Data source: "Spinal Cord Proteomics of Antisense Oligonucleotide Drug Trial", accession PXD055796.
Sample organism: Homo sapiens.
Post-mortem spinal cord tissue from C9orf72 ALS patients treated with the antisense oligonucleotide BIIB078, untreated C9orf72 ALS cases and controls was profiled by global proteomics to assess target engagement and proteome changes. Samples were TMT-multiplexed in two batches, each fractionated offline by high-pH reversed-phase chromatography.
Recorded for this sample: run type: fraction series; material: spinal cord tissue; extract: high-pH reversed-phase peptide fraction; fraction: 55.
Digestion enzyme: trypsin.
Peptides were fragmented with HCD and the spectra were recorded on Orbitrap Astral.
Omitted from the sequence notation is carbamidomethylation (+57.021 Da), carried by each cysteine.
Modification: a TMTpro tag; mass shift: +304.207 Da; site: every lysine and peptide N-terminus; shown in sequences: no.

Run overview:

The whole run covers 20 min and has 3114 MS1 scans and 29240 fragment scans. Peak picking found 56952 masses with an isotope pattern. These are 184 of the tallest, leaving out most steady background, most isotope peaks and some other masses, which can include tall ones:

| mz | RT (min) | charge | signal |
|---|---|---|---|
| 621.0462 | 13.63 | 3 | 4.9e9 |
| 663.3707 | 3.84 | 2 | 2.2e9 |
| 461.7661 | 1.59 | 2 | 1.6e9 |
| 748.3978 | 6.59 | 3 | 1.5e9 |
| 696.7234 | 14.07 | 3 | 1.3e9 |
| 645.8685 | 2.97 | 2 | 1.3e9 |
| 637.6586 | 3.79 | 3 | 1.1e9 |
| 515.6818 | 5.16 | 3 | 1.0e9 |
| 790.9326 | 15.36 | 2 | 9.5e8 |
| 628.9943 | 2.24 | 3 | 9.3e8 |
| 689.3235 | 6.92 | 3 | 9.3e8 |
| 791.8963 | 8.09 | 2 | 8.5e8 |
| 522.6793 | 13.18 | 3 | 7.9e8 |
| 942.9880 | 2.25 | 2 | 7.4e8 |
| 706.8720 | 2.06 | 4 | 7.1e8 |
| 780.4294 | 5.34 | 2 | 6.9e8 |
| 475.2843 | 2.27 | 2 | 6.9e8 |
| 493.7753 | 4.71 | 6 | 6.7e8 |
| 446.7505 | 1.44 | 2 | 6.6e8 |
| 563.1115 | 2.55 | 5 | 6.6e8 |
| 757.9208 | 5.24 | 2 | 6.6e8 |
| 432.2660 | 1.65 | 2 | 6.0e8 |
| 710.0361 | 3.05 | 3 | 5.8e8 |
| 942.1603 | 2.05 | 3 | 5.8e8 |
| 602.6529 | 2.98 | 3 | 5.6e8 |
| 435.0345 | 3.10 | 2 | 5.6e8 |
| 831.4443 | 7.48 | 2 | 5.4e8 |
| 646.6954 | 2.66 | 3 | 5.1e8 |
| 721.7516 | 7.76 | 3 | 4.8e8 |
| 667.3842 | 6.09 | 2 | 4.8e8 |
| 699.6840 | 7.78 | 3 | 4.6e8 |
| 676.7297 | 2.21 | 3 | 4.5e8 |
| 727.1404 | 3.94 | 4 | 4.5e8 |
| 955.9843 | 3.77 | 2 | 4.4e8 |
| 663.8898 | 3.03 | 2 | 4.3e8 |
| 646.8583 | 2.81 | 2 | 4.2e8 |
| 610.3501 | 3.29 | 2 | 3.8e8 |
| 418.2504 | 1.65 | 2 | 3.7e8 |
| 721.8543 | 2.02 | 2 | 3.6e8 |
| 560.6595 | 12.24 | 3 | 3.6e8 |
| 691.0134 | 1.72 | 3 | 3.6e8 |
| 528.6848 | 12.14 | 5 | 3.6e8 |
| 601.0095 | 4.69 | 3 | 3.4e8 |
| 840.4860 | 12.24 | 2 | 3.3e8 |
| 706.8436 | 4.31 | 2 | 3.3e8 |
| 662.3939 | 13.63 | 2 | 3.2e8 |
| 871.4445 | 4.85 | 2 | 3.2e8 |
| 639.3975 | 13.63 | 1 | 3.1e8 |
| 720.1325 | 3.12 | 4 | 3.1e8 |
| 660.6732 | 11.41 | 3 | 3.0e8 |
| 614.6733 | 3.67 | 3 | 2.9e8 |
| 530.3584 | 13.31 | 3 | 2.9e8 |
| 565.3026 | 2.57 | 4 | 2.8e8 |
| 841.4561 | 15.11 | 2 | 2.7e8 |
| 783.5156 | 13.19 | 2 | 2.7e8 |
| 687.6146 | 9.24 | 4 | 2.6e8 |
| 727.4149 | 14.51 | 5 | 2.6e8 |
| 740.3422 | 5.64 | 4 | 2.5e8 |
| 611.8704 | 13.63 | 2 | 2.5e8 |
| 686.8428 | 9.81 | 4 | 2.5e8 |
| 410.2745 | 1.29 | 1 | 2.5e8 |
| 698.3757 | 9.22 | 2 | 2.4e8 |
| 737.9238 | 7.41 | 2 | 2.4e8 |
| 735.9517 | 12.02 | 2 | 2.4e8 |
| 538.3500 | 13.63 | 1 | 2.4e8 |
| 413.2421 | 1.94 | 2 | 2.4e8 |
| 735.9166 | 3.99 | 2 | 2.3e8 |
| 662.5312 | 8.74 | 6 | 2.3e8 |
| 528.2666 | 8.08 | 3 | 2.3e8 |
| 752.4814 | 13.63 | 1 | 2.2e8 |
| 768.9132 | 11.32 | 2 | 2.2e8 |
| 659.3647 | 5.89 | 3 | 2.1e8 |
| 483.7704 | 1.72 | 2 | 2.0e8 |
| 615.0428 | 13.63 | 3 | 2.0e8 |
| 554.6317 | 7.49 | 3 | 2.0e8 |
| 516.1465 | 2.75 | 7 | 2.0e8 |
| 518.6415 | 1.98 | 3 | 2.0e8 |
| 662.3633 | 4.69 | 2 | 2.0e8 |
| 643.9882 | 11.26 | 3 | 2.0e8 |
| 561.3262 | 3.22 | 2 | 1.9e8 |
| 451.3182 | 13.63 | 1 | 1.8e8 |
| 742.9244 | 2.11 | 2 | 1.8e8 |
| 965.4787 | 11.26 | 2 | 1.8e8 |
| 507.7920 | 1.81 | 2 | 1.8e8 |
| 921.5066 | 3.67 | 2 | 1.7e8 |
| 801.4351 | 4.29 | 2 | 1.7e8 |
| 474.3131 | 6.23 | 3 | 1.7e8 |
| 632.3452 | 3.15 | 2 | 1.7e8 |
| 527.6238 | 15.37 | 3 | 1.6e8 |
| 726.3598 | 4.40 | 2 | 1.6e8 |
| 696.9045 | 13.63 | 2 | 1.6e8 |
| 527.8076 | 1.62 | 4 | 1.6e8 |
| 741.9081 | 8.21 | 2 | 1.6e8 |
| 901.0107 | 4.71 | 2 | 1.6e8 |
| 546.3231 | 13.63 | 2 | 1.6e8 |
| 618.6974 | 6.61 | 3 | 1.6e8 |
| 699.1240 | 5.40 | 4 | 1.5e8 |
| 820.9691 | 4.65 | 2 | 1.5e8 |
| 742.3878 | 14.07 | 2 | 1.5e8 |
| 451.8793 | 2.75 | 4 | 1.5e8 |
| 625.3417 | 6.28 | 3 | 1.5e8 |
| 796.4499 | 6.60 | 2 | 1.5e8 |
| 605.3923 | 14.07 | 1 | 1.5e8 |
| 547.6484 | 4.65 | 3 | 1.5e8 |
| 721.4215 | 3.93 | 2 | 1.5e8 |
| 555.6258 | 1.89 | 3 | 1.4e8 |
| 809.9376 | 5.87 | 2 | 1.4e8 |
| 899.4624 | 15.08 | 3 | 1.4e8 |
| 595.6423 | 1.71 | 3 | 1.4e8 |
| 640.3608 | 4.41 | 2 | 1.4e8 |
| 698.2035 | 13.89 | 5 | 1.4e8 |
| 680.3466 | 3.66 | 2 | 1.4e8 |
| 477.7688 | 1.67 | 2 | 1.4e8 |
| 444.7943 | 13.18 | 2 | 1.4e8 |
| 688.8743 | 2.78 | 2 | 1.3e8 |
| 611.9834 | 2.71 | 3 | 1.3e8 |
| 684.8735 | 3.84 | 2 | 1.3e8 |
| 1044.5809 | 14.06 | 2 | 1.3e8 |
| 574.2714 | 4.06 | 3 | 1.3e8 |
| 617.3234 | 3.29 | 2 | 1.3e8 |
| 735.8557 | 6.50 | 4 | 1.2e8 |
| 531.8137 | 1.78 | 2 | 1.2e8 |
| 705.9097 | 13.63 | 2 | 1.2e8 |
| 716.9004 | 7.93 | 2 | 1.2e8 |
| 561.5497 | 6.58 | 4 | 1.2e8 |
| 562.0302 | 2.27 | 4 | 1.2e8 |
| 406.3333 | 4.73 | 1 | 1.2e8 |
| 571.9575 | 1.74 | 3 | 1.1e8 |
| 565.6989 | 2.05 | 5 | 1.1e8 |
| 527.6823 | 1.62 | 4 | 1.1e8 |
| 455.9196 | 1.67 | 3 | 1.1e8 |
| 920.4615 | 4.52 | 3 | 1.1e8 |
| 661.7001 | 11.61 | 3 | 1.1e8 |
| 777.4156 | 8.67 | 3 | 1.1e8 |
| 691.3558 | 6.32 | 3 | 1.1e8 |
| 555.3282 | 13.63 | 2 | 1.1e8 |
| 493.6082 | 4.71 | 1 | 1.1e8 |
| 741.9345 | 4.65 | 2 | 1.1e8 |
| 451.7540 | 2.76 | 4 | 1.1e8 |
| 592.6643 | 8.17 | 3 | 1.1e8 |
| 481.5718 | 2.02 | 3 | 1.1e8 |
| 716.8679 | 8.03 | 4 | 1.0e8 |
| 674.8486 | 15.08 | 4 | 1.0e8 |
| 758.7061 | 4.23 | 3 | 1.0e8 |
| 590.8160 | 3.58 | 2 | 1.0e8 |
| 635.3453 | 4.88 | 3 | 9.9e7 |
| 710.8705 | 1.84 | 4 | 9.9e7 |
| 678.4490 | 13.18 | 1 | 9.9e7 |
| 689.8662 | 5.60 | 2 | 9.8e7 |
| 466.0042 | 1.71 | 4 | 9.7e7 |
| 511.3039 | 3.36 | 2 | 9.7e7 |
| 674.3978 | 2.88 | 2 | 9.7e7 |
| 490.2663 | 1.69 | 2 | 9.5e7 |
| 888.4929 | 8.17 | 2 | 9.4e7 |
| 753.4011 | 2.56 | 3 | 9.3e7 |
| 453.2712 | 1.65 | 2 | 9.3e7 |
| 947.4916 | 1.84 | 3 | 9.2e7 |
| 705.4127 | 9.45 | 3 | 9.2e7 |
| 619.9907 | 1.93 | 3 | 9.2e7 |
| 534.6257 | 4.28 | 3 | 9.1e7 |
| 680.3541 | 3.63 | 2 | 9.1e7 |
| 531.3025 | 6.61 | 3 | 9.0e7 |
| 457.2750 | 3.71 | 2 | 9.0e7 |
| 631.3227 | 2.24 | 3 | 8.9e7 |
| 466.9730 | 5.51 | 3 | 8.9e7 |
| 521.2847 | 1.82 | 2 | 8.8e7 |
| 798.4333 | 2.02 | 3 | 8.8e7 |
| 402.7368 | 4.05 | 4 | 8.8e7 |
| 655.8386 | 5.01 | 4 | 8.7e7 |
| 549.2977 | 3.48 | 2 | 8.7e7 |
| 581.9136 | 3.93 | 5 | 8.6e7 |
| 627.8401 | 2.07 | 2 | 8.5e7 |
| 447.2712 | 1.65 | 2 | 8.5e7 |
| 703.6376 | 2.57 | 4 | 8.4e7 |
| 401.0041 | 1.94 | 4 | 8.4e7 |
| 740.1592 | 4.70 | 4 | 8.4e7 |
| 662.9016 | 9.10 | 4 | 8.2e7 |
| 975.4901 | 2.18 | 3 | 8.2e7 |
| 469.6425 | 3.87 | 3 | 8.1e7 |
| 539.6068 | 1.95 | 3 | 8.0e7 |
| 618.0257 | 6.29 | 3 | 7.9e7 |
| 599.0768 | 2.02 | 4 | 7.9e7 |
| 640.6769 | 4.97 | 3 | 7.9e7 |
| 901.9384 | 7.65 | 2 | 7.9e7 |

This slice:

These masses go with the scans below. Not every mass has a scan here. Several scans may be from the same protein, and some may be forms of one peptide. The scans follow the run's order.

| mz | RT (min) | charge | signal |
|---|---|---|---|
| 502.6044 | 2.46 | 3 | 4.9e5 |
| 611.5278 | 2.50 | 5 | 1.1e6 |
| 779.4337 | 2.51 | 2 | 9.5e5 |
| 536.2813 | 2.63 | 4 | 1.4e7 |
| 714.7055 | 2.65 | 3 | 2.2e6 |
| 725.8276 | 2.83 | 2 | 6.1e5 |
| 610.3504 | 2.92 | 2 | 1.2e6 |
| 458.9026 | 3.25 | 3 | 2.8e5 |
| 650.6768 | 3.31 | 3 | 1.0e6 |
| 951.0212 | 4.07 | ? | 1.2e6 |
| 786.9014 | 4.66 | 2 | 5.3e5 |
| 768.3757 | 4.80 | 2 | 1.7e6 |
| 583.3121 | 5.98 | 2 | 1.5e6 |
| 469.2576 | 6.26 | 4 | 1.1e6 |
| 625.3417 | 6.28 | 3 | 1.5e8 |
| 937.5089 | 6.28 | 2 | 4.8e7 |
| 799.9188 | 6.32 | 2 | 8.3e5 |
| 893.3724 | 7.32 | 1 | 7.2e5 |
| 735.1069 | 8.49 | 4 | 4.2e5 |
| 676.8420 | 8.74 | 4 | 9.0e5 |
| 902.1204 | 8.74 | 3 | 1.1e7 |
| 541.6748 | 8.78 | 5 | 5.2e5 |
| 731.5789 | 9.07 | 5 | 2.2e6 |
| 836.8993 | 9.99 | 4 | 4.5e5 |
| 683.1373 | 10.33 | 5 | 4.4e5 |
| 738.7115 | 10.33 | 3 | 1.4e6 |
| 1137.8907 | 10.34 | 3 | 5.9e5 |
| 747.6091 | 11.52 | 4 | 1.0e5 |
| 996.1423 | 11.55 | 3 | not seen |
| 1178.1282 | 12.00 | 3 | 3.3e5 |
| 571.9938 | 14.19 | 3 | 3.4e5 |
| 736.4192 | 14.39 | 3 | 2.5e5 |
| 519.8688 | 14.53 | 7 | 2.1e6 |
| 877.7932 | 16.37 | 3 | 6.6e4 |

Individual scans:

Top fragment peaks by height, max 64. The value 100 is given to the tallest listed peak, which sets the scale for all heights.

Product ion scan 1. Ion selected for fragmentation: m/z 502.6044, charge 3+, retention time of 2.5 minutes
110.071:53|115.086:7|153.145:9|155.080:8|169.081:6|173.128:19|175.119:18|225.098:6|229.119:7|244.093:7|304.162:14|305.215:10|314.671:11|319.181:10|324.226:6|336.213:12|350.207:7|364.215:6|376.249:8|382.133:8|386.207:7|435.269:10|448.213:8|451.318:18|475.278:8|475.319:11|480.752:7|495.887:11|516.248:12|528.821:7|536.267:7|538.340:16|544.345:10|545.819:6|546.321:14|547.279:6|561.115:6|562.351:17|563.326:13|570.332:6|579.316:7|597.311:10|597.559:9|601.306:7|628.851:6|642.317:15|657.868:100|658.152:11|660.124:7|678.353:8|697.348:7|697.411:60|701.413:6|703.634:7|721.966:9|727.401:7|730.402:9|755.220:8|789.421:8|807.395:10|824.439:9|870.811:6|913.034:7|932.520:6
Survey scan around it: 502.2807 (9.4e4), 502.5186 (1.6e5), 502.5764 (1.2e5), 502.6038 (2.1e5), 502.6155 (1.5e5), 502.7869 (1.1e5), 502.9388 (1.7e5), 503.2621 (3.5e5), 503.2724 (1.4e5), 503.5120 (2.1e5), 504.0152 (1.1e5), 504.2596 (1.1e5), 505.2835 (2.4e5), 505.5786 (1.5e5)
Peak identities: 175.119 [y1 +R] | 435.269 [y3 +FL] | 563.326 [y4 +Q] | 678.353 [y5 +D] | 807.395 [y6 +E] | 516.248 [y8++ +SH] | 376.249 [b1 +A] | 475.319 [b2 +V] | 562.351 [b3 +S] | 350.207 [b4++ +H] | 536.267 [b7++ +EDQ] | 544.345 [b3-H2O] | 382.133 [internal HED] | 110.071 [imm H] | 305.215 [whole tag]
Peptide call: AVSHEDQFLR
Posterior probability: 0.99

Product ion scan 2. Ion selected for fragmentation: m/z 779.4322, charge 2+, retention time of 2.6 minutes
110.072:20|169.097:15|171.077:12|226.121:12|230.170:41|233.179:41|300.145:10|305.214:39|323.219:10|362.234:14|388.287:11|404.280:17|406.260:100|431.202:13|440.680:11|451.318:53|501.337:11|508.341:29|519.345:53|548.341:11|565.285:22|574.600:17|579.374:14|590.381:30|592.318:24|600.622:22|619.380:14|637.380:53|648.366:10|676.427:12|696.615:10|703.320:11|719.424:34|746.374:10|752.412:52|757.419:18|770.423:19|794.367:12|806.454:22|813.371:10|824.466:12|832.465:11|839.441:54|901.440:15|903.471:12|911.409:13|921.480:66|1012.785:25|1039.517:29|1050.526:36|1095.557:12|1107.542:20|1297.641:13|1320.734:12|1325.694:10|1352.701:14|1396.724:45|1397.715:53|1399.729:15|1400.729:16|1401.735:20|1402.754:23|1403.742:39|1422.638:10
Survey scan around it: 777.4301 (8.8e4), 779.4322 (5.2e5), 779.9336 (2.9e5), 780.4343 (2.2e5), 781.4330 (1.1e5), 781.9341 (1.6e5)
Peak identities: 451.318 [y1 +K] | 508.341 [y2 +G] | 637.380 [y3 +E] | 752.412 [y4 +D] | 839.441 [y5 +S] | 1039.517 [y7 +AE] | 406.260 [b1 +T] | 519.345 [b2 +L] | 590.381 [b3 +A] | 719.424 [b4 +E] | 806.454 [b5 +S] | 921.480 [b6 +D] | 1050.526 [b7 +E] | 1107.542 [b8 +G] | 501.337 [b2-H2O] | 903.471 [b6-H2O] | 770.423 [precursor-H2O++] | 305.214 [whole tag]
Peptide call: TLAESDEGK
Posterior probability: 0.99

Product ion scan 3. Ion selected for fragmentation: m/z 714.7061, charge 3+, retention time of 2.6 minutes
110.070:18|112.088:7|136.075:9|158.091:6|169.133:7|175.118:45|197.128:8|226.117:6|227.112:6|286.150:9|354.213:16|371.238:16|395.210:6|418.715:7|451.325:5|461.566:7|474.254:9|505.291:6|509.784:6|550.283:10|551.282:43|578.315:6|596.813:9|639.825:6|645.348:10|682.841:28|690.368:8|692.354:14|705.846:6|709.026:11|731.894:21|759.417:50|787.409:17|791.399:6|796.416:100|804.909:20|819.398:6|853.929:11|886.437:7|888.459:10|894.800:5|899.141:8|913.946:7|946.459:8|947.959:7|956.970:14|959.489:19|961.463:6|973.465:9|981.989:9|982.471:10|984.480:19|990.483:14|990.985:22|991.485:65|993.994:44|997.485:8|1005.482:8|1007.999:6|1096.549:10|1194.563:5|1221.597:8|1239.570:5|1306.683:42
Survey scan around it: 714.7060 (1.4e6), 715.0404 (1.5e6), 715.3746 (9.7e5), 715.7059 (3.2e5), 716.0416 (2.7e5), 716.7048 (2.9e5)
Peak identities: 175.118 [y1 +R] | 371.238 [y3 +PV] | 759.417 [y6 +PQY] | 888.459 [y7 +E] | 959.489 [y8 +A] | 1096.549 [y9 +H] | 1306.683 [y11 +PI] | 731.894 [y12++ +R] | 796.416 [y13++ +E] | 853.929 [y14++ +D] | 551.282 [b2 +MD] | 418.715 [b4++ +ER] | 692.354 [b9++] | 804.909 [b11++ +PQ] | 886.437 [b12++ +Y] | 158.091 [y1-NH3] | 354.213 [y3-NH3] | 596.813 [y10-NH3++] | 787.409 [y13-H2O++] | 819.398 [b4-NH3] | 709.026 [precursor-NH3+++] | 169.133 [internal PV-CO] | 197.128 [internal PV] | 226.117 [internal PQ] | 286.150 [internal ER] | 110.070 [imm H] | 112.088 [imm R-NH3] | 136.075 [imm Y]
Peptide call: MDERPIHAEPQYPVR
Posterior probability: 0.99

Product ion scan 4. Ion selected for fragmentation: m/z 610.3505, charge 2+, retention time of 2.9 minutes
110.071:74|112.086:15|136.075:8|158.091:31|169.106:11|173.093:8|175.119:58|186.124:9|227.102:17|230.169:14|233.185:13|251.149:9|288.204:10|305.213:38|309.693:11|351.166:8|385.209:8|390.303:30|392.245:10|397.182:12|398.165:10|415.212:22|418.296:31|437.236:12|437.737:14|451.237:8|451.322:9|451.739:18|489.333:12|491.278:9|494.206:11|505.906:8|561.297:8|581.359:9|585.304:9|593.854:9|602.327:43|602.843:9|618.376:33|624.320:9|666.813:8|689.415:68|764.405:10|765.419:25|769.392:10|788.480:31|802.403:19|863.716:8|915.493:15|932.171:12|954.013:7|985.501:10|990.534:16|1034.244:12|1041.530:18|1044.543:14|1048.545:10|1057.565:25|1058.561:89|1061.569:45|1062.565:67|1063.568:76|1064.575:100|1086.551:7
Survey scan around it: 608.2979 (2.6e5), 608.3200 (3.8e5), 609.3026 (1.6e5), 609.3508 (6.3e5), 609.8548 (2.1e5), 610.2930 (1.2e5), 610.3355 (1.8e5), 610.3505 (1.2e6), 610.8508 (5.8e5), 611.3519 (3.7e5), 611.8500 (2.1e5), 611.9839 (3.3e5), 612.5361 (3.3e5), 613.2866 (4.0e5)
Peak identities: 175.119 [y1 +R] | 602.327 [y5] | 802.403 [y7 +AE] | 418.296 [b1 +L] | 489.333 [b2 +A] | 618.376 [b3 +E] | 689.415 [b4 +A] | 788.480 [b5 +V] | 158.091 [y1-NH3] | 585.304 [y5-NH3] | 390.303 [a1] | 112.086 [imm R-NH3] | 305.213 [whole tag]
Peptide call: LAEAVQER
Posterior probability: 0.95

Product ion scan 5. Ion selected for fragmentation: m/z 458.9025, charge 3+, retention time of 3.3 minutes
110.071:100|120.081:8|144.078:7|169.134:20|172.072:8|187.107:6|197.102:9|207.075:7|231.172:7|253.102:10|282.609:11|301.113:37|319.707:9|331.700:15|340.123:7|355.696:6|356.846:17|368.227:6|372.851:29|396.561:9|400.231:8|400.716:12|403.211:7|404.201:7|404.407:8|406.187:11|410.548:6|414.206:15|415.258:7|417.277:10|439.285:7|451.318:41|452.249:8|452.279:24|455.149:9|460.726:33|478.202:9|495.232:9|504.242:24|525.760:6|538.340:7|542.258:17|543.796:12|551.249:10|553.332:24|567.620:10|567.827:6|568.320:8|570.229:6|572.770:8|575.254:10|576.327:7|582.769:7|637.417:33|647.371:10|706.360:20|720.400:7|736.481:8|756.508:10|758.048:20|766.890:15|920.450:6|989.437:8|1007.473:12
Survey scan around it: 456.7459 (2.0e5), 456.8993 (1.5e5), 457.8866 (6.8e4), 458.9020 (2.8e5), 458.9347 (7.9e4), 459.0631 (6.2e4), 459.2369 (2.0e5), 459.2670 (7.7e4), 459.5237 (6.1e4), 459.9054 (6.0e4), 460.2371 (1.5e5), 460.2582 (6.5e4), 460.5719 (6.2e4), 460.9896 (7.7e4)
Peak identities: 231.172 [y2 +LV] | 368.227 [y3 +H] | 452.279 [b1 +F] | 553.332 [b2 +T] | 403.211 [b4++ +HD] | 920.450 [b5 +D] | 460.726 [b5++] | 1007.473 [b6 +S] | 504.242 [b6++] | 572.770 [b7++ +H] | 495.232 [b6-H2O++] | 340.123 [internal DSH] | 455.149 [internal HDDS] | 110.071 [imm H] | 120.081 [imm F]
Peptide call: FTHDDSHLV
Posterior probability: 0.98

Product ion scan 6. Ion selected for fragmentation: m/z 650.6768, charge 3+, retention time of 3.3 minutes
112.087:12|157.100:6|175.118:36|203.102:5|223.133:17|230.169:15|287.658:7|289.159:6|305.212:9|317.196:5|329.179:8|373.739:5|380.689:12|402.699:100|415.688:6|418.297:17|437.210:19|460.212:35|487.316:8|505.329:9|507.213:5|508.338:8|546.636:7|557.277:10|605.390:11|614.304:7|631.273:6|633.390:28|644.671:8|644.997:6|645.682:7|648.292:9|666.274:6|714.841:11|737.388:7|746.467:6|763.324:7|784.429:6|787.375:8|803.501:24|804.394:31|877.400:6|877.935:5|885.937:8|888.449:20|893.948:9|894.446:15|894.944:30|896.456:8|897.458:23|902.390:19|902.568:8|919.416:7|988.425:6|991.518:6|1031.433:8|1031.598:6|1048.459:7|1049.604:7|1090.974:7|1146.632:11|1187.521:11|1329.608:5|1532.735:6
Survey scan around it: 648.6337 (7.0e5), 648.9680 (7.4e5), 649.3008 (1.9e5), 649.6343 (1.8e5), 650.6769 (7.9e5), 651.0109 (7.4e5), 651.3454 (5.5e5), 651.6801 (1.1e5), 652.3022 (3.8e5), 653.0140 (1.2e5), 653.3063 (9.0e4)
Peak identities: 175.118 [y1 +R] | 223.133 [y3++ +NR] | 287.658 [y4++ +E] | 804.394 [y6 +TE] | 402.699 [y6++] | 919.416 [y7 +N(+0.98)] | 460.212 [y7++] | 1048.459 [y8 +E] | 1532.735 [y13] | 418.297 [b1 +L] | 505.329 [b2 +S] | 633.390 [b3 +Q] | 746.467 [b4 +I] | 803.501 [b5 +G] | 902.568 [b6 +V] | 1031.598 [b7 +E] | 1146.632 [b8 +N(+0.98)] | 888.449 [b13++] | 557.277 [y4-NH3] | 787.375 [y6-NH3] | 902.390 [y7-NH3] | 1031.433 [y8-NH3] | 1187.521 [y10-NH3] | 714.841 [y12-NH3++] | 487.316 [b2-H2O] | 605.390 [a3] | 644.671 [precursor-H2O+++] | 644.997 [precursor-NH3+++] | 329.179 [internal SQI] | 112.087 [imm R-NH3] | 305.212 [whole tag]
Peptide call: LSQIGVEN(+0.98)TEENRR
Posterior probability: 0.99

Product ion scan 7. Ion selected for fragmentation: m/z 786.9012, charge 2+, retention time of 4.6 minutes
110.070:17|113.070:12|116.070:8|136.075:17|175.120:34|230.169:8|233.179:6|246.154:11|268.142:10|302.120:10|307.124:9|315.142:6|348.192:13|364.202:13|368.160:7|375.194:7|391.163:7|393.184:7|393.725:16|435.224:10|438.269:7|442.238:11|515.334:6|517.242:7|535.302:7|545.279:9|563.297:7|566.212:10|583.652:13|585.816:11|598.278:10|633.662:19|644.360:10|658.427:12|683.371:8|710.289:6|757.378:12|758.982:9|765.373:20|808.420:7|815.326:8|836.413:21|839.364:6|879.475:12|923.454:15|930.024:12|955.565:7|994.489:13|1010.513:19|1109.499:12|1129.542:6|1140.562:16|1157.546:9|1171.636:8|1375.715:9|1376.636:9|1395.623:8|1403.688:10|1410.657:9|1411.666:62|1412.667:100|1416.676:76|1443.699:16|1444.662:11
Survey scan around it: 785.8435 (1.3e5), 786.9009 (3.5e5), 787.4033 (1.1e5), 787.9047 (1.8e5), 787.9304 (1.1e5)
Peak identities: 175.120 [y1 +R] | 808.420 [y7] | 879.475 [y8 +A] | 1010.513 [y9 +M] | 563.297 [b2 +EE] | 765.373 [b4 +MA] | 836.413 [b5 +A] | 923.454 [b6 +S] | 994.489 [b7 +A] | 1157.546 [b8 +Y] | 545.279 [b2-H2O] | 535.302 [a2] | 348.192 [internal AYL] | 435.224 [internal SAYL] | 136.075 [imm Y]
Peptide call: EEMAASAYLQR
Posterior probability: 0.99

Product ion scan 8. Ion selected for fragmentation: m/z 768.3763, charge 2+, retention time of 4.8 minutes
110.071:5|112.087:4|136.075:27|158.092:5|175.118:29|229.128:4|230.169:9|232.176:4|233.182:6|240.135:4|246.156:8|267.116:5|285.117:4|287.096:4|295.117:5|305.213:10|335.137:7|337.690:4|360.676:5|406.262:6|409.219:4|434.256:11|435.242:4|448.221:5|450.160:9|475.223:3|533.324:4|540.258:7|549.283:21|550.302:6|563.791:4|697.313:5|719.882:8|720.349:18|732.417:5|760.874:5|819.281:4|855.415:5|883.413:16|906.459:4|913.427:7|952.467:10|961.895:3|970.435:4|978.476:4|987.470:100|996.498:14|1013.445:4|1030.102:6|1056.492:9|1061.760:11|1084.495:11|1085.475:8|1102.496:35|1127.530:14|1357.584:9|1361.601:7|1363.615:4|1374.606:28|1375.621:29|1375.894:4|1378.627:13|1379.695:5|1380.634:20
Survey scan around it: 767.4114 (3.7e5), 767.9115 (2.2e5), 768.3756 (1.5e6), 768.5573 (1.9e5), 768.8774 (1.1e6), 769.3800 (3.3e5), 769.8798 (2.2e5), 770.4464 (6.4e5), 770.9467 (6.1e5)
Peak identities: 175.118 [y1 +R] | 246.156 [y2 +A] | 409.219 [y3 +Y] | 540.258 [y4 +M] | 987.470 [y8] | 1102.496 [y9 +N(+0.98)] | 434.256 [b1 +E] | 549.283 [b2 +N(+0.98)] | 720.349 [b4 +GN] | 883.413 [b5 +Y] | 996.498 [b6 +I] | 1127.530 [b7 +M] | 158.092 [y1-NH3] | 229.128 [y2-NH3] | 913.427 [y7-NH3] | 970.435 [y8-NH3] | 1085.475 [y9-NH3] | 978.476 [b6-H2O] | 406.262 [a1] | 855.415 [a5] | 287.096 [internal N(+0.98)GN] | 335.137 [internal GNY] | 448.221 [internal GNYI] | 450.160 [internal N(+0.98)GNY] | 112.087 [imm R-NH3] | 136.075 [imm Y] | 305.213 [whole tag]
Peptide call: EN(+0.98)GNYIMYAR
Posterior probability: 0.99

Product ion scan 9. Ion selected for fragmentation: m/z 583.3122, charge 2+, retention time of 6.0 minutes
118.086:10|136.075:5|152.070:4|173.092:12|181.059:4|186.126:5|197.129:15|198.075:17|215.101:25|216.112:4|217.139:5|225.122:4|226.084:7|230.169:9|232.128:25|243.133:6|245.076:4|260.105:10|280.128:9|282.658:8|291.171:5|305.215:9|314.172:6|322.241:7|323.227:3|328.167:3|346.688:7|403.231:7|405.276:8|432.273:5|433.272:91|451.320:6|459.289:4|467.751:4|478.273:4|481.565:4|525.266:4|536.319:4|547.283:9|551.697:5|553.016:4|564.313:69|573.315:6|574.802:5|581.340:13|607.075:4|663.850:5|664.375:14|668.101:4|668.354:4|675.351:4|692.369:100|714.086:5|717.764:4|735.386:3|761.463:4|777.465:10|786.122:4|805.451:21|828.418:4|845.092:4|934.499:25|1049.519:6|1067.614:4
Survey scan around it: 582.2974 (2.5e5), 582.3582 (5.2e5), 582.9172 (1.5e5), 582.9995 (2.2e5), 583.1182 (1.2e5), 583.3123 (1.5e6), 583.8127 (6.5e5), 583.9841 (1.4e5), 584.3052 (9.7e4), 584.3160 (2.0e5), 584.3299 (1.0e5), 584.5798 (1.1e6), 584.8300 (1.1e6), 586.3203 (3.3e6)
Peak identities: 118.086 [y1 +V] | 232.128 [y2 +N] | 433.272 [b1 +Q] | 564.313 [b2 +M] | 692.369 [b3 +Q] | 805.451 [b4 +L] | 934.499 [b5 +E] | 215.101 [y2-NH3] | 547.283 [b2-NH3] | 675.351 [b3-NH3] | 405.276 [a1] | 536.319 [a2] | 664.375 [a3] | 574.802 [precursor-NH3++] | 225.122 [internal LE-H2O] | 243.133 [internal LE] | 260.105 [internal MQ] | 305.215 [whole tag]
Peptide call: QMQLENV
Posterior probability: 0.99

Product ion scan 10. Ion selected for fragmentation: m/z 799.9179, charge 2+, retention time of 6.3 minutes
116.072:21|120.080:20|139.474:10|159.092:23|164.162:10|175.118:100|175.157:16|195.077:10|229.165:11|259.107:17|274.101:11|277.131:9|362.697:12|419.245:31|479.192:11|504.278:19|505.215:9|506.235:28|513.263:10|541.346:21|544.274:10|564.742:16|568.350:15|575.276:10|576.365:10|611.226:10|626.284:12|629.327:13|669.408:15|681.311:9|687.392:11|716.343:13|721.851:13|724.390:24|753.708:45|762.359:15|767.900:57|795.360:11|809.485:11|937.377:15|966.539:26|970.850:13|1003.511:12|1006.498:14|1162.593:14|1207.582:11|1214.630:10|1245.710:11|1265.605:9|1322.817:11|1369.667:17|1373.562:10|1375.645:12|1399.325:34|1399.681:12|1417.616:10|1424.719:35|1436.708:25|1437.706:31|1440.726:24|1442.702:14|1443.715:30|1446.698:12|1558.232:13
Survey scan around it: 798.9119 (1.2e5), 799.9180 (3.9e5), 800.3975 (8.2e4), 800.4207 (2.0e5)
Peak identities: 175.118 [y1 +R] | 504.278 [y4 +TID] | 762.359 [y6 +EE] | 1003.511 [y8 +QI] | 1207.582 [y10 +GF] | 724.390 [b4] | 966.539 [b6 +IE] | 1424.719 [b10] | 568.350 [a3] | 120.080 [imm F]
Peptide call: SGFQIEETIDR
Posterior probability: 0.99

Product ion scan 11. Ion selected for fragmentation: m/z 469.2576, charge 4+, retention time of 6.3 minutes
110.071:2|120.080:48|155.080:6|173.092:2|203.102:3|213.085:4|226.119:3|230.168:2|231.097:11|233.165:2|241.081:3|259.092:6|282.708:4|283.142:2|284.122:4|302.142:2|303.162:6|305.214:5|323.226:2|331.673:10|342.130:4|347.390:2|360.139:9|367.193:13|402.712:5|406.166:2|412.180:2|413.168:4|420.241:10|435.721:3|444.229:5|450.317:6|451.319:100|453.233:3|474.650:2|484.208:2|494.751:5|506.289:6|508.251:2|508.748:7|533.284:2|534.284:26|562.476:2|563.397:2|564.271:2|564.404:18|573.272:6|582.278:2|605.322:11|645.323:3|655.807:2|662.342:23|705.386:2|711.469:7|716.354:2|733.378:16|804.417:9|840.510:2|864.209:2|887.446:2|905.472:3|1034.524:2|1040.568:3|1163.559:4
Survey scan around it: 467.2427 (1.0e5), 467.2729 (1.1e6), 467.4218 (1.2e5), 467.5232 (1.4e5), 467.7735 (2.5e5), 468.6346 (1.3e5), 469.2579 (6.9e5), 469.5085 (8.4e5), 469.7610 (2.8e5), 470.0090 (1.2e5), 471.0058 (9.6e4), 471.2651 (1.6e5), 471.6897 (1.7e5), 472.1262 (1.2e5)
Peak identities: 451.319 [y1 +K] | 564.404 [y2 +I] | 282.708 [y2++] | 711.469 [y3 +F] | 840.510 [y4 +E] | 420.241 [b1 +D] | 534.284 [b2 +N] | 605.322 [b3 +A] | 662.342 [b4 +G] | 733.378 [b5 +A] | 804.417 [b6 +A] | 905.472 [b7 +T] | 1163.559 [b9 +EE] | 645.323 [b4-NH3] | 716.354 [b5-NH3] | 887.446 [b7-H2O] | 506.289 [a2] | 705.386 [a5] | 155.080 [internal AT-H2O] | 173.092 [internal AT] | 203.102 [internal TE-CO] | 213.085 [internal TE-H2O] | 231.097 [internal TE] | 241.081 [internal EE-H2O] | 259.092 [internal EE] | 342.130 [internal TEE-H2O] | 360.139 [internal TEE] | 120.080 [imm F] | 305.214 [whole tag]
Peptide call: DNAGAATEEFIK
Posterior probability: 0.99

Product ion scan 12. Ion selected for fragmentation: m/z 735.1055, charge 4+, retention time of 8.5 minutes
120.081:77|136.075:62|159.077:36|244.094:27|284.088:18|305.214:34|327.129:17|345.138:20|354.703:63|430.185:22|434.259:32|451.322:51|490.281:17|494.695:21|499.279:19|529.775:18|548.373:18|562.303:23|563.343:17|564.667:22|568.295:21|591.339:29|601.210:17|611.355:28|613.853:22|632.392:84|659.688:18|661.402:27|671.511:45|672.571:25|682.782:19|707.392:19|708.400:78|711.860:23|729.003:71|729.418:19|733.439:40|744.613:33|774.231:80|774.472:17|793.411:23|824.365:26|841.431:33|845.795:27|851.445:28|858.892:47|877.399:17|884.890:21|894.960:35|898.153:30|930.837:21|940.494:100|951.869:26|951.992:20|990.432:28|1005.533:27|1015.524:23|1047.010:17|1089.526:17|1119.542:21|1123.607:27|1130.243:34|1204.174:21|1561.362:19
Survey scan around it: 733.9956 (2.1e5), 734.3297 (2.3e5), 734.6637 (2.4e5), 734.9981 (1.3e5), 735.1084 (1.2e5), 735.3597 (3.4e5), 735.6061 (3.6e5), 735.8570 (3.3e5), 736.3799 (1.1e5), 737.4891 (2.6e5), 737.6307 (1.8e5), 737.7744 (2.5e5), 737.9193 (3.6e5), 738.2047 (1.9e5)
Peak identities: 451.322 [y1 +K] | 611.355 [y2 +C] | 708.400 [y3 +P] | 354.703 [y3++] | 434.259 [b1 +E] | 632.392 [b3 +VV] | 733.439 [b4 +T] | 1123.607 [b7 +DQF] | 120.081 [imm F] | 305.214 [whole tag]
Peptide call: EVVTDQFLCSGTQEDESPCK
Posterior probability: 0.90

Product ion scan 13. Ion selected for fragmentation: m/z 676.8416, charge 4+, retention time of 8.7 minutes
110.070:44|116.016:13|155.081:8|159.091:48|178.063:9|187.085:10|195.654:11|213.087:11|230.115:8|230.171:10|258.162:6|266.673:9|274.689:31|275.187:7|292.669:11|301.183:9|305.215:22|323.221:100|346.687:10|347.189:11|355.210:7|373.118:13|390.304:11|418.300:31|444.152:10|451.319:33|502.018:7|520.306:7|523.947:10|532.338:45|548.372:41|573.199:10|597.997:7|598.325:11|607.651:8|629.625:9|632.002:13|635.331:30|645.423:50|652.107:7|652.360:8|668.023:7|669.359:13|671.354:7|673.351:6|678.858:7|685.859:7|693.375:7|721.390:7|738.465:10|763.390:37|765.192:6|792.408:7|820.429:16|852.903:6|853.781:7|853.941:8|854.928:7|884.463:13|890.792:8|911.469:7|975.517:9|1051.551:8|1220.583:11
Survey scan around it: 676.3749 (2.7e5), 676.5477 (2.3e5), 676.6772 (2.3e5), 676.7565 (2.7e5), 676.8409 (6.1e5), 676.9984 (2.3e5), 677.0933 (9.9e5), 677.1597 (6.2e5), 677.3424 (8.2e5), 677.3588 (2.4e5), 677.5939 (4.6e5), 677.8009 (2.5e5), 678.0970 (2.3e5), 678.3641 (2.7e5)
Peak identities: 451.319 [y1 +K] | 548.372 [y2 +P] | 274.689 [y2++] | 645.423 [y3 +P] | 520.306 [b2 +SQ] | 635.331 [b3 +D] | 763.390 [b4 +Q] | 1220.583 [b8] | 373.118 [internal PDC] | 444.152 [internal PDCA] | 573.199 [internal PDCAE] | 159.091 [imm W] | 305.215 [whole tag]
Peptide call: SQDQWDGVGPLPDCAEPPK
Posterior probability: 0.90

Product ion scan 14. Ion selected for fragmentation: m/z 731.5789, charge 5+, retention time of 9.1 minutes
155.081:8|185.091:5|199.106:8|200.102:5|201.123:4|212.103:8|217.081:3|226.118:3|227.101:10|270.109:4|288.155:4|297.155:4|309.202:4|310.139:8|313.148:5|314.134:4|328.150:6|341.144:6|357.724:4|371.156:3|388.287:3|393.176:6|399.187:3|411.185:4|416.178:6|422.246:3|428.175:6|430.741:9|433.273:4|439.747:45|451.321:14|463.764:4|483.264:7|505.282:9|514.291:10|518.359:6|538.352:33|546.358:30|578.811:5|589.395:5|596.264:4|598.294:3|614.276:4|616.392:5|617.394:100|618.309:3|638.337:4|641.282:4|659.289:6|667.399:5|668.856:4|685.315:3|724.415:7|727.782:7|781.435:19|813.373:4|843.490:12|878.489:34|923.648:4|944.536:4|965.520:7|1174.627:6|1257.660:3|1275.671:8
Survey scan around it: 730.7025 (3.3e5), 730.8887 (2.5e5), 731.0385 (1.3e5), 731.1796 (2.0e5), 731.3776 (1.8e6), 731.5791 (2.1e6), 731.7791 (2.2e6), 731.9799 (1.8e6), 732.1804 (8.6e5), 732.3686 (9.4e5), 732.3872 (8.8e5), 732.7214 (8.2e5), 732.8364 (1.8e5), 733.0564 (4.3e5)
Peak identities: 451.321 [y1 +K] | 538.352 [y2 +S] | 667.399 [y3 +E] | 724.415 [y4 +G] | 781.435 [y5 +G] | 878.489 [y6 +P] | 439.747 [y6++] | 965.520 [y7 +S] | 483.264 [y7++] | 433.273 [b2 +AG] | 546.358 [b3 +L] | 617.394 [b4 +A] | 843.490 [b6 +PE] | 944.536 [b7 +T] | 1174.627 [b9 +TE] | 1275.671 [b10 +T] | 430.741 [y6-H2O++] | 1257.660 [b10-H2O] | 518.359 [a3] | 589.395 [a4] | 727.782 [precursor-H2O^5] | 155.081 [internal PG] | 185.091 [internal SP] | 199.106 [internal TP] | 200.102 [internal AQ] | 201.123 [internal LS] | 212.103 [internal PGG] | 217.081 [internal SE] | 226.118 [internal PAG] | 227.101 [internal PE] | 288.155 [internal SLS] | 297.155 [internal PAGA] | 310.139 [internal PET-H2O] | 328.150 [internal PET] | 341.144 [internal PGGE] | 399.187 [internal APET] | 416.178 [internal QATD] | 428.175 [internal PGGES] | 659.289 [internal PETTET]
Peptide call: AGLAPETTETPAGASETAQATDLSLSPGGESK selected as M+1
Posterior probability: 0.90

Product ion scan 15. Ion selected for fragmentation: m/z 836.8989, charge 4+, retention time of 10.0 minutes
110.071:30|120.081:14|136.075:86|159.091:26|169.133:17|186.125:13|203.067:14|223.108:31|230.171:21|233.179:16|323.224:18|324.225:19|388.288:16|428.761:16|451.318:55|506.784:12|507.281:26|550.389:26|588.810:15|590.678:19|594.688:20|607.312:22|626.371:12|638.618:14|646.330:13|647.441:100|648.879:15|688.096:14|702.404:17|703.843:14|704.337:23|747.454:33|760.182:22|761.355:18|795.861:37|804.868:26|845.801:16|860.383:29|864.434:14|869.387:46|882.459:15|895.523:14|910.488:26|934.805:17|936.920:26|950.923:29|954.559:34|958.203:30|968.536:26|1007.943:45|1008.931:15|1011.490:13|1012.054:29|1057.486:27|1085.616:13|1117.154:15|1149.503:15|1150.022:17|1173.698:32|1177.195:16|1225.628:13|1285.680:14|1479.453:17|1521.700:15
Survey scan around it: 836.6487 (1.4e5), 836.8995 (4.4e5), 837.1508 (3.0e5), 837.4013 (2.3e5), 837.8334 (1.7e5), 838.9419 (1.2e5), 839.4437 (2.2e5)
Peak identities: 451.318 [y1 +K] | 550.389 [y2 +V] | 647.441 [y3 +P] | 324.225 [y3++] | 747.454 [b4] | 507.281 [b6++ +HE] | 588.810 [b7++ +Y] | 646.330 [b8++ +D] | 703.843 [b9++ +D] | 1521.700 [b10 +D] | 761.355 [b10++] | 804.868 [b11++ +S] | 869.387 [b12++ +E] | 950.923 [b13++ +Y] | 1007.943 [b14++ +N] | 1057.486 [b15++ +V] | 607.312 [y8-NH3++] | 795.861 [b11-H2O++] | 860.383 [b12-H2O++] | 1149.503 [b17-H2O++] | 203.067 [internal DS] | 110.071 [imm H] | 136.075 [imm Y]
Peptide call: TLLDHEYDDDSEYNVDSYSMPVK selected as M+1
Posterior probability: 0.99

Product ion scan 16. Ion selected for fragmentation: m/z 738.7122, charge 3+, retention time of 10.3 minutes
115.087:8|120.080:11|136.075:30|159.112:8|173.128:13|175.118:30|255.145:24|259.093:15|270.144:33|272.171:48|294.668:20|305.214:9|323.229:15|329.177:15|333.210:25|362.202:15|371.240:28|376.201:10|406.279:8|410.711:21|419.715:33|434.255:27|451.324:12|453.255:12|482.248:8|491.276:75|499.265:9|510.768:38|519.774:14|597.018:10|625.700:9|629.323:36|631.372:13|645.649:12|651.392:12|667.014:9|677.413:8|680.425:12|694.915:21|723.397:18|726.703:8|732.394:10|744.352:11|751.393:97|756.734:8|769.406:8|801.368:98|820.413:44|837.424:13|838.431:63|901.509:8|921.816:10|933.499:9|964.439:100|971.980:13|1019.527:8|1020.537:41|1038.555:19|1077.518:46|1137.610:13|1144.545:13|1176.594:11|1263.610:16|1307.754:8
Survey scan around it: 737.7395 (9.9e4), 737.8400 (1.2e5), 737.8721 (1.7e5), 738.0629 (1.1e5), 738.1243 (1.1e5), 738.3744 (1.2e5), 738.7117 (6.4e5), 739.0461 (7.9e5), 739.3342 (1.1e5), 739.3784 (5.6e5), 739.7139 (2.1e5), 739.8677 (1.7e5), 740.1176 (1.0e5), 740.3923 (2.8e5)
Peak identities: 175.118 [y1 +R] | 272.171 [y2 +P] | 371.240 [y3 +V] | 629.323 [y5 +EE] | 744.352 [y6 +D] | 801.368 [y7 +G] | 964.439 [y8 +Y] | 1077.518 [y9 +L] | 1176.594 [y10 +V] | 1263.610 [y11 +S] | 434.255 [b1 +E] | 491.276 [b2 +G] | 751.393 [b4 +PY] | 838.431 [b5 +S] | 1038.555 [b7 +IS] | 1137.610 [b8 +V] | 255.145 [y2-NH3] | 820.413 [b5-H2O] | 933.499 [b6-H2O] | 1020.537 [b7-H2O] | 723.397 [a4] | 259.093 [internal EE] | 136.075 [imm Y] | 305.214 [whole tag]
Peptide call: EGPYSISVLYGDEEVPR
Posterior probability: 0.99

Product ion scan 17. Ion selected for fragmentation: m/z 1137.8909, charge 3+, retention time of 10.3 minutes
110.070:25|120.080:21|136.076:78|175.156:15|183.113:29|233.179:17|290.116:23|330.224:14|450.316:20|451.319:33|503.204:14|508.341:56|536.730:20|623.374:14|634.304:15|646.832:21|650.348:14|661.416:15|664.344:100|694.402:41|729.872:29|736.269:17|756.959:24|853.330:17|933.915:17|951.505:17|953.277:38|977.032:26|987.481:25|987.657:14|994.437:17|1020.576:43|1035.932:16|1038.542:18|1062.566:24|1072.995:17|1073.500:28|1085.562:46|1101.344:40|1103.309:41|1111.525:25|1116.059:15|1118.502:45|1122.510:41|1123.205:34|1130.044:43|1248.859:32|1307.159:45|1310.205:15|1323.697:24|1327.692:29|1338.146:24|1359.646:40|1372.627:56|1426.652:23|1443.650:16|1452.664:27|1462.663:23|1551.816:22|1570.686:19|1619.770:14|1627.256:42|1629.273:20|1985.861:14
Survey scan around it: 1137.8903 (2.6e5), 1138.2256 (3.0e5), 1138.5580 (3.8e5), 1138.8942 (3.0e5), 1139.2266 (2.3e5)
Peak identities: 451.319 [y1 +K] | 508.341 [y2 +G] | 623.374 [y3 +N(+0.98)] | 694.402 [y4 +A] | 1323.697 [y10] | 1551.816 [y12 +LD] | 1111.525 [y18++] | 1426.652 [y24++] | 1062.566 [b8] | 1327.692 [b10 +QH] | 664.344 [b10++] | 729.872 [b11++ +M] | 987.481 [b16++] | 1073.500 [b18++ +DG] | 1130.044 [b19++ +L] | 1359.646 [b23++] | 1452.664 [b25++ +AN(+0.98)] | 1443.650 [b25-H2O++] | 290.116 [internal MGT] | 110.070 [imm H]
Peptide call: LAAETSQGQHMGTDELDGLLCGEAN(+0.98)GK
Posterior probability: 0.98

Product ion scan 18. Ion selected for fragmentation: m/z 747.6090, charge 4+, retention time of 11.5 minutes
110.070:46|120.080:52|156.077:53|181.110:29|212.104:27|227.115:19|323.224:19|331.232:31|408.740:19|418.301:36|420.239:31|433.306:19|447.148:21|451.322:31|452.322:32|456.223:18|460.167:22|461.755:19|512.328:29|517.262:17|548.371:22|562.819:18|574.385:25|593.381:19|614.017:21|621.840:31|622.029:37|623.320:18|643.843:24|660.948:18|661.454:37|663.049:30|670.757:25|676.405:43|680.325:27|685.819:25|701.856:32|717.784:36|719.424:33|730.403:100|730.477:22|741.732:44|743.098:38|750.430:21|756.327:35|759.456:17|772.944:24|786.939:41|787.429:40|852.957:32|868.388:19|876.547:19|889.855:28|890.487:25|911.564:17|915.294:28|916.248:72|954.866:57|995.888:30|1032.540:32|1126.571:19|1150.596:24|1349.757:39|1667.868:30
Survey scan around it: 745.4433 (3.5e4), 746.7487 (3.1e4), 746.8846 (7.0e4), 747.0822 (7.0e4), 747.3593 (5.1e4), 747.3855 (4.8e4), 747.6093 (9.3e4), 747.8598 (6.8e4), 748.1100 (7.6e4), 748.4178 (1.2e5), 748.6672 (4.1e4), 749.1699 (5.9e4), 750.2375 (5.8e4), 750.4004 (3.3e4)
Peak identities: 451.322 [y1 +K] | 661.454 [y3 +PL] | 331.232 [y3++] | 420.239 [b1 +D] | 730.403 [b4 +VPN] | 433.306 [y1-H2O] | 743.098 [precursor-NH3++++] | 120.080 [imm F]
Peptide call: DVPNPNQDDDDDEGFSFNPLK selected as M+1
Posterior probability: 0.60

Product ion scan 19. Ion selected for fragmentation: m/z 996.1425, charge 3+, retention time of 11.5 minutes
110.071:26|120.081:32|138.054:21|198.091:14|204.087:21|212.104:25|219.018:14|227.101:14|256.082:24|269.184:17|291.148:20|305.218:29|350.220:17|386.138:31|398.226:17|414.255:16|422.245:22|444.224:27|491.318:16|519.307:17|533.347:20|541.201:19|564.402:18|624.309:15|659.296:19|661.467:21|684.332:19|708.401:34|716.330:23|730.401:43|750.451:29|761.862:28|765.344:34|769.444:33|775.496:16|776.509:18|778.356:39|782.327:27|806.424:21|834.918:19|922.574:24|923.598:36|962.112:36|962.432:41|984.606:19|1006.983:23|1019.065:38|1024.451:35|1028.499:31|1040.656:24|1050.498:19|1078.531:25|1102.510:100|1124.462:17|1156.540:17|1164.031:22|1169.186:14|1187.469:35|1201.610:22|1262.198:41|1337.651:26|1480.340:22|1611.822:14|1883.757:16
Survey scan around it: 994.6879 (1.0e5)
Peak identities: 564.402 [y2 +LK] | 775.496 [y4 +NP] | 922.574 [y5 +F] | 519.307 [b2 +DV] | 730.401 [b4 +PN] | 491.318 [a2] | 120.081 [imm F]
Peptide call: DVPNPNQDDDDDEGFSFNPLK
Posterior probability: 0.90

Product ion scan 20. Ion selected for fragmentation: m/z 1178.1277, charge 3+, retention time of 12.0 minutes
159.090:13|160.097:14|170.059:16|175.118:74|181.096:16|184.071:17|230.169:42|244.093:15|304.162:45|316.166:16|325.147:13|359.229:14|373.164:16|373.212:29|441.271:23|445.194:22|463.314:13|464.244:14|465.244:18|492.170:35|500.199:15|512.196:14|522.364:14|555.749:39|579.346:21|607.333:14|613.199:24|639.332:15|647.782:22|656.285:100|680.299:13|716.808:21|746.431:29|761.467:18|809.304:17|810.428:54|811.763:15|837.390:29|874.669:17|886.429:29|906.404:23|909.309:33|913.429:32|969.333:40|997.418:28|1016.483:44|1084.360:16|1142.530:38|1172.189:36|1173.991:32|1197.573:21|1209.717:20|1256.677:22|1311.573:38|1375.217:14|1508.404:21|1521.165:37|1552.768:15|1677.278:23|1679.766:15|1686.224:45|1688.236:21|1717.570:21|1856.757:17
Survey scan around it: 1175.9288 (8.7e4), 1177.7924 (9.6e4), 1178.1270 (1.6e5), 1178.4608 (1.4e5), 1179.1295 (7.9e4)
Peak identities: 175.118 [y1 +R] | 304.162 [y2 +E] | 809.304 [y7] | 969.333 [y8 +C] | 1084.360 [y9 +D] | 465.244 [b1 +C] | 837.390 [b5] | 997.418 [b6 +C] | 1311.573 [b9 +INS] | 1717.570 [y14-H2O] | 492.170 [internal DFDN] | 159.090 [imm W]
Peptide call: CSNGNCINSIWWCDFDNDCGDMSDER selected as M+1
Posterior probability: 0.90

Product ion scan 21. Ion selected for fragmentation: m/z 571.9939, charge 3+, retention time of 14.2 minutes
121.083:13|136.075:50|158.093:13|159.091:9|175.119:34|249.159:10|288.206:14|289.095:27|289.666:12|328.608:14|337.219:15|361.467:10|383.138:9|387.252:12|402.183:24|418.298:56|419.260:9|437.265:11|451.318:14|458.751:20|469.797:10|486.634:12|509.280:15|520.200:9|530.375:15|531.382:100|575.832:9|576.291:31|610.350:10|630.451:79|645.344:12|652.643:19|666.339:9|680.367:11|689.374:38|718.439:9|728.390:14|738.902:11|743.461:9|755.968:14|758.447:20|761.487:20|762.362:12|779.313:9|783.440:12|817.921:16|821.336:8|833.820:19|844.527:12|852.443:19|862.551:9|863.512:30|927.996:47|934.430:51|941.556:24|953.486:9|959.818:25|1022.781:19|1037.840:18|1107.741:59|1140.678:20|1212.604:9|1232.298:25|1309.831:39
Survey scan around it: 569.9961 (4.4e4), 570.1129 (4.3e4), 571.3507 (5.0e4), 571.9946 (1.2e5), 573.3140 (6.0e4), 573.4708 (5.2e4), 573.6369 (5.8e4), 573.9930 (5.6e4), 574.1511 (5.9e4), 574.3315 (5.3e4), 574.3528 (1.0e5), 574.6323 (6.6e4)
Peak identities: 175.119 [y1 +R] | 288.206 [y2 +I] | 576.291 [y4 +CQ] | 689.374 [y5 +L] | 852.443 [y6 +Y] | 953.486 [y7 +T] | 418.298 [b1 +L] | 531.382 [b2 +I] | 630.451 [b3 +V] | 761.487 [b4 +M] | 158.093 [y1-NH3] | 844.527 [b5-H2O] | 402.183 [internal LCQ] | 136.075 [imm Y]
Peptide call: LIVMTYLCQIR
Posterior probability: 0.99

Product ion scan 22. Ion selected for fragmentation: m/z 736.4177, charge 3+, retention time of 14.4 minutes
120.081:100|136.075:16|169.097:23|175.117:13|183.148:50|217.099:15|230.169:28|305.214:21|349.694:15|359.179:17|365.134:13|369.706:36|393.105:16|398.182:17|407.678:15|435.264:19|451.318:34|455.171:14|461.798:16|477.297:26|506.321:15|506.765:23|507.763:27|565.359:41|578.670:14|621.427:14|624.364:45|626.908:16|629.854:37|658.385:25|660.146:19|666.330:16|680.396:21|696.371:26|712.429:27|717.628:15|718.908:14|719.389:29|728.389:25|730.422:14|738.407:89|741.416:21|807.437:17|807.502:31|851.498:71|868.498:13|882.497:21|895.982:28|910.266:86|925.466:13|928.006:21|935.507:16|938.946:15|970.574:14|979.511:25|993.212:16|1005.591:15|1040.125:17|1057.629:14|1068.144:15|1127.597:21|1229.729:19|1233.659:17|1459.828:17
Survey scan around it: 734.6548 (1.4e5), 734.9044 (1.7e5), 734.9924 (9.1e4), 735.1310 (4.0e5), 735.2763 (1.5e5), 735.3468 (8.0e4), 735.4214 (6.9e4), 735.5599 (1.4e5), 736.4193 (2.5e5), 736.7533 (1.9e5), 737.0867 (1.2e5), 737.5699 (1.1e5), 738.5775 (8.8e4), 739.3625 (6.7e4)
Peak identities: 451.318 [y1 +K] | 565.359 [y2 +N] | 712.429 [y3 +F] | 477.297 [b2 +TA] | 624.364 [b3 +F] | 738.407 [b4 +N] | 851.498 [b5 +L] | 120.081 [imm F] | 305.214 [whole tag]
Peptide call: TAFNLFVGNLNFNK
Posterior probability: 0.99

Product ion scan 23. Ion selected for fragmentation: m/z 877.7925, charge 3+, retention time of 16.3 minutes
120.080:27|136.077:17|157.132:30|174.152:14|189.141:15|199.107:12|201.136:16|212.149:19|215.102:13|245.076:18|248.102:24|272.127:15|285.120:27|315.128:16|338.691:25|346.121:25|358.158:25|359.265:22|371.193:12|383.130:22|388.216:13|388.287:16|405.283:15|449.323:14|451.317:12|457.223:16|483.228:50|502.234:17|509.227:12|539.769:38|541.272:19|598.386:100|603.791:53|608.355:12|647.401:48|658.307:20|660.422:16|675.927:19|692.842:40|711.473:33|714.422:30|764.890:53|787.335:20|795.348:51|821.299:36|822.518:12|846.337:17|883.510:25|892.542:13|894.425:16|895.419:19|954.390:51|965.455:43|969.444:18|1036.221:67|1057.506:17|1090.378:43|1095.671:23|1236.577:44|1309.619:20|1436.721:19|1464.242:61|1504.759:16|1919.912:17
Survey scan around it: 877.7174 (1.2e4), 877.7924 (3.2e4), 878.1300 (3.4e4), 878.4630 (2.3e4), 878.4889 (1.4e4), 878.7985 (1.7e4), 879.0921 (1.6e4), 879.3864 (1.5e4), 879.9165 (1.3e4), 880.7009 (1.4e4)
Peak identities: 451.317 [y1 +K] | 598.386 [y2 +F] | 711.473 [y3 +L] | 795.348 [b4] | 894.425 [b5 +V] | 965.455 [b6 +A] | 120.080 [imm F]
Peptide call: EMDDVAIEDEVLEQLFK
Posterior probability: 0.90

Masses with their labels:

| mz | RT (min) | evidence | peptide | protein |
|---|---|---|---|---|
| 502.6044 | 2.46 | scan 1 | AVSHEDQFLR | ADAM10 |
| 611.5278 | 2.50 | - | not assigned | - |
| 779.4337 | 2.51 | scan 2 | TLAESDEGK | NCBP1 |
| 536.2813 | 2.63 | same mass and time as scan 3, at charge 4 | MDERPIHAEPQYPVR | CDH2 |
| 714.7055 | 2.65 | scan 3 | MDERPIHAEPQYPVR | CDH2 |
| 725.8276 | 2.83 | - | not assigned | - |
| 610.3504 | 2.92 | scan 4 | LAEAVQER | METTL13 |
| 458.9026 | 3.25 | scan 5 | FTHDDSHLV | EML3 |
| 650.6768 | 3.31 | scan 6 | LSQIGVEN(+0.98)TEENRR | ALDOC |
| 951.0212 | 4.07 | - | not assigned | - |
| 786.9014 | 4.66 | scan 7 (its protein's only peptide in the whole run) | EEMAASAYLQR | JMY (rests on one peptide) |
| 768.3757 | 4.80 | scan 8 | EN(+0.98)GNYIMYAR | ADAM10 |
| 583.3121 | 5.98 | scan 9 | QMQLENV | FLNA (or a close relative) |
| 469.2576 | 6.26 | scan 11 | DNAGAATEEFIK | ALDOC |
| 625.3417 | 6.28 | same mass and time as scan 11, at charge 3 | DNAGAATEEFIK | ALDOC |
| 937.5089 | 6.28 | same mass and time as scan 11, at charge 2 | DNAGAATEEFIK | ALDOC |
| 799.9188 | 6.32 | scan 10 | SGFQIEETIDR | ANXA5 |
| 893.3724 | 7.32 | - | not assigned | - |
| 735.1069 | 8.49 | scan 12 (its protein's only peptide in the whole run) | EVVTDQFLCSGTQEDESPCK | C2 (rests on one peptide) |
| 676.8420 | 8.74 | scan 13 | SQDQWDGVGPLPDCAEPPK | CTNND2 |
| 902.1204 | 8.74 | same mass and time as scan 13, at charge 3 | SQDQWDGVGPLPDCAEPPK | CTNND2 |
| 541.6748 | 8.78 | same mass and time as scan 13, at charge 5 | SQDQWDGVGPLPDCAEPPK | CTNND2 |
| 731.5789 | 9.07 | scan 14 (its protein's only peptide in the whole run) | AGLAPETTETPAGASETAQATDLSLSPGGESK selected as M+1 | PRRT2 (rests on one peptide) |
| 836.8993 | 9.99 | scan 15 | TLLDHEYDDDSEYNVDSYSMPVK selected as M+1 | CLVS2 |
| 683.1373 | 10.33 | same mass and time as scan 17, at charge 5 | LAAETSQGQHMGTDELDGLLCGEAN(+0.98)GK | CTNND2 |
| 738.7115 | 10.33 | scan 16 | EGPYSISVLYGDEEVPR | FLNA |
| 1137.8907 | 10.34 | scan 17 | LAAETSQGQHMGTDELDGLLCGEAN(+0.98)GK | CTNND2 |
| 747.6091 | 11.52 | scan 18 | DVPNPNQDDDDDEGFSFNPLK selected as M+1 (uncertain) | NCBP1, if the peptide is right |
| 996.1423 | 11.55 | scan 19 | DVPNPNQDDDDDEGFSFNPLK | NCBP1 |
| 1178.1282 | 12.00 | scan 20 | CSNGNCINSIWWCDFDNDCGDMSDER selected as M+1 | SORL1 |
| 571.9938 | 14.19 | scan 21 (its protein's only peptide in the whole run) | LIVMTYLCQIR | EHBP1L1 (rests on one peptide) |
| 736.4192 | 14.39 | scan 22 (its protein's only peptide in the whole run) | TAFNLFVGNLNFNK | NCL (rests on one peptide) |
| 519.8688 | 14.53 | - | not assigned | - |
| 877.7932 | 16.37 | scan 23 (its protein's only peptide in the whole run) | EMDDVAIEDEVLEQLFK | NBN (rests on one peptide) |

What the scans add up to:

- Scans 1 and 8: 2 peptides of Disintegrin and metalloproteinase domain-containing protein 10 (ADAM10, O14672). These scans cover residues 52-61 and 411-420 of its 748 residues.
- Scans 2 and 19: 2 peptides of Nuclear cap-binding protein subunit 1 (NCBP1, Q09161). These scans cover residues 523-543 and 575-583 of its 790 residues. Scan 18 may belong here too.
- Scans 6 and 11: 2 peptides of Fructose-bisphosphate aldolase C (ALDOC, P09972). These scans cover residues 44-57 and 319-330 of its 364 residues.
- Scans 9 and 16: 2 peptides of Filamin-A (FLNA, P21333). These scans cover residues 101-107 and 1516-1532 of its 2647 residues. 1 of the peptides could also come from a close relative.
- Scans 13 and 17: 2 peptides of Catenin delta-2 (CTNND2, Q9UQB3). These scans cover residues 775-801 and 818-836 of its 1225 residues.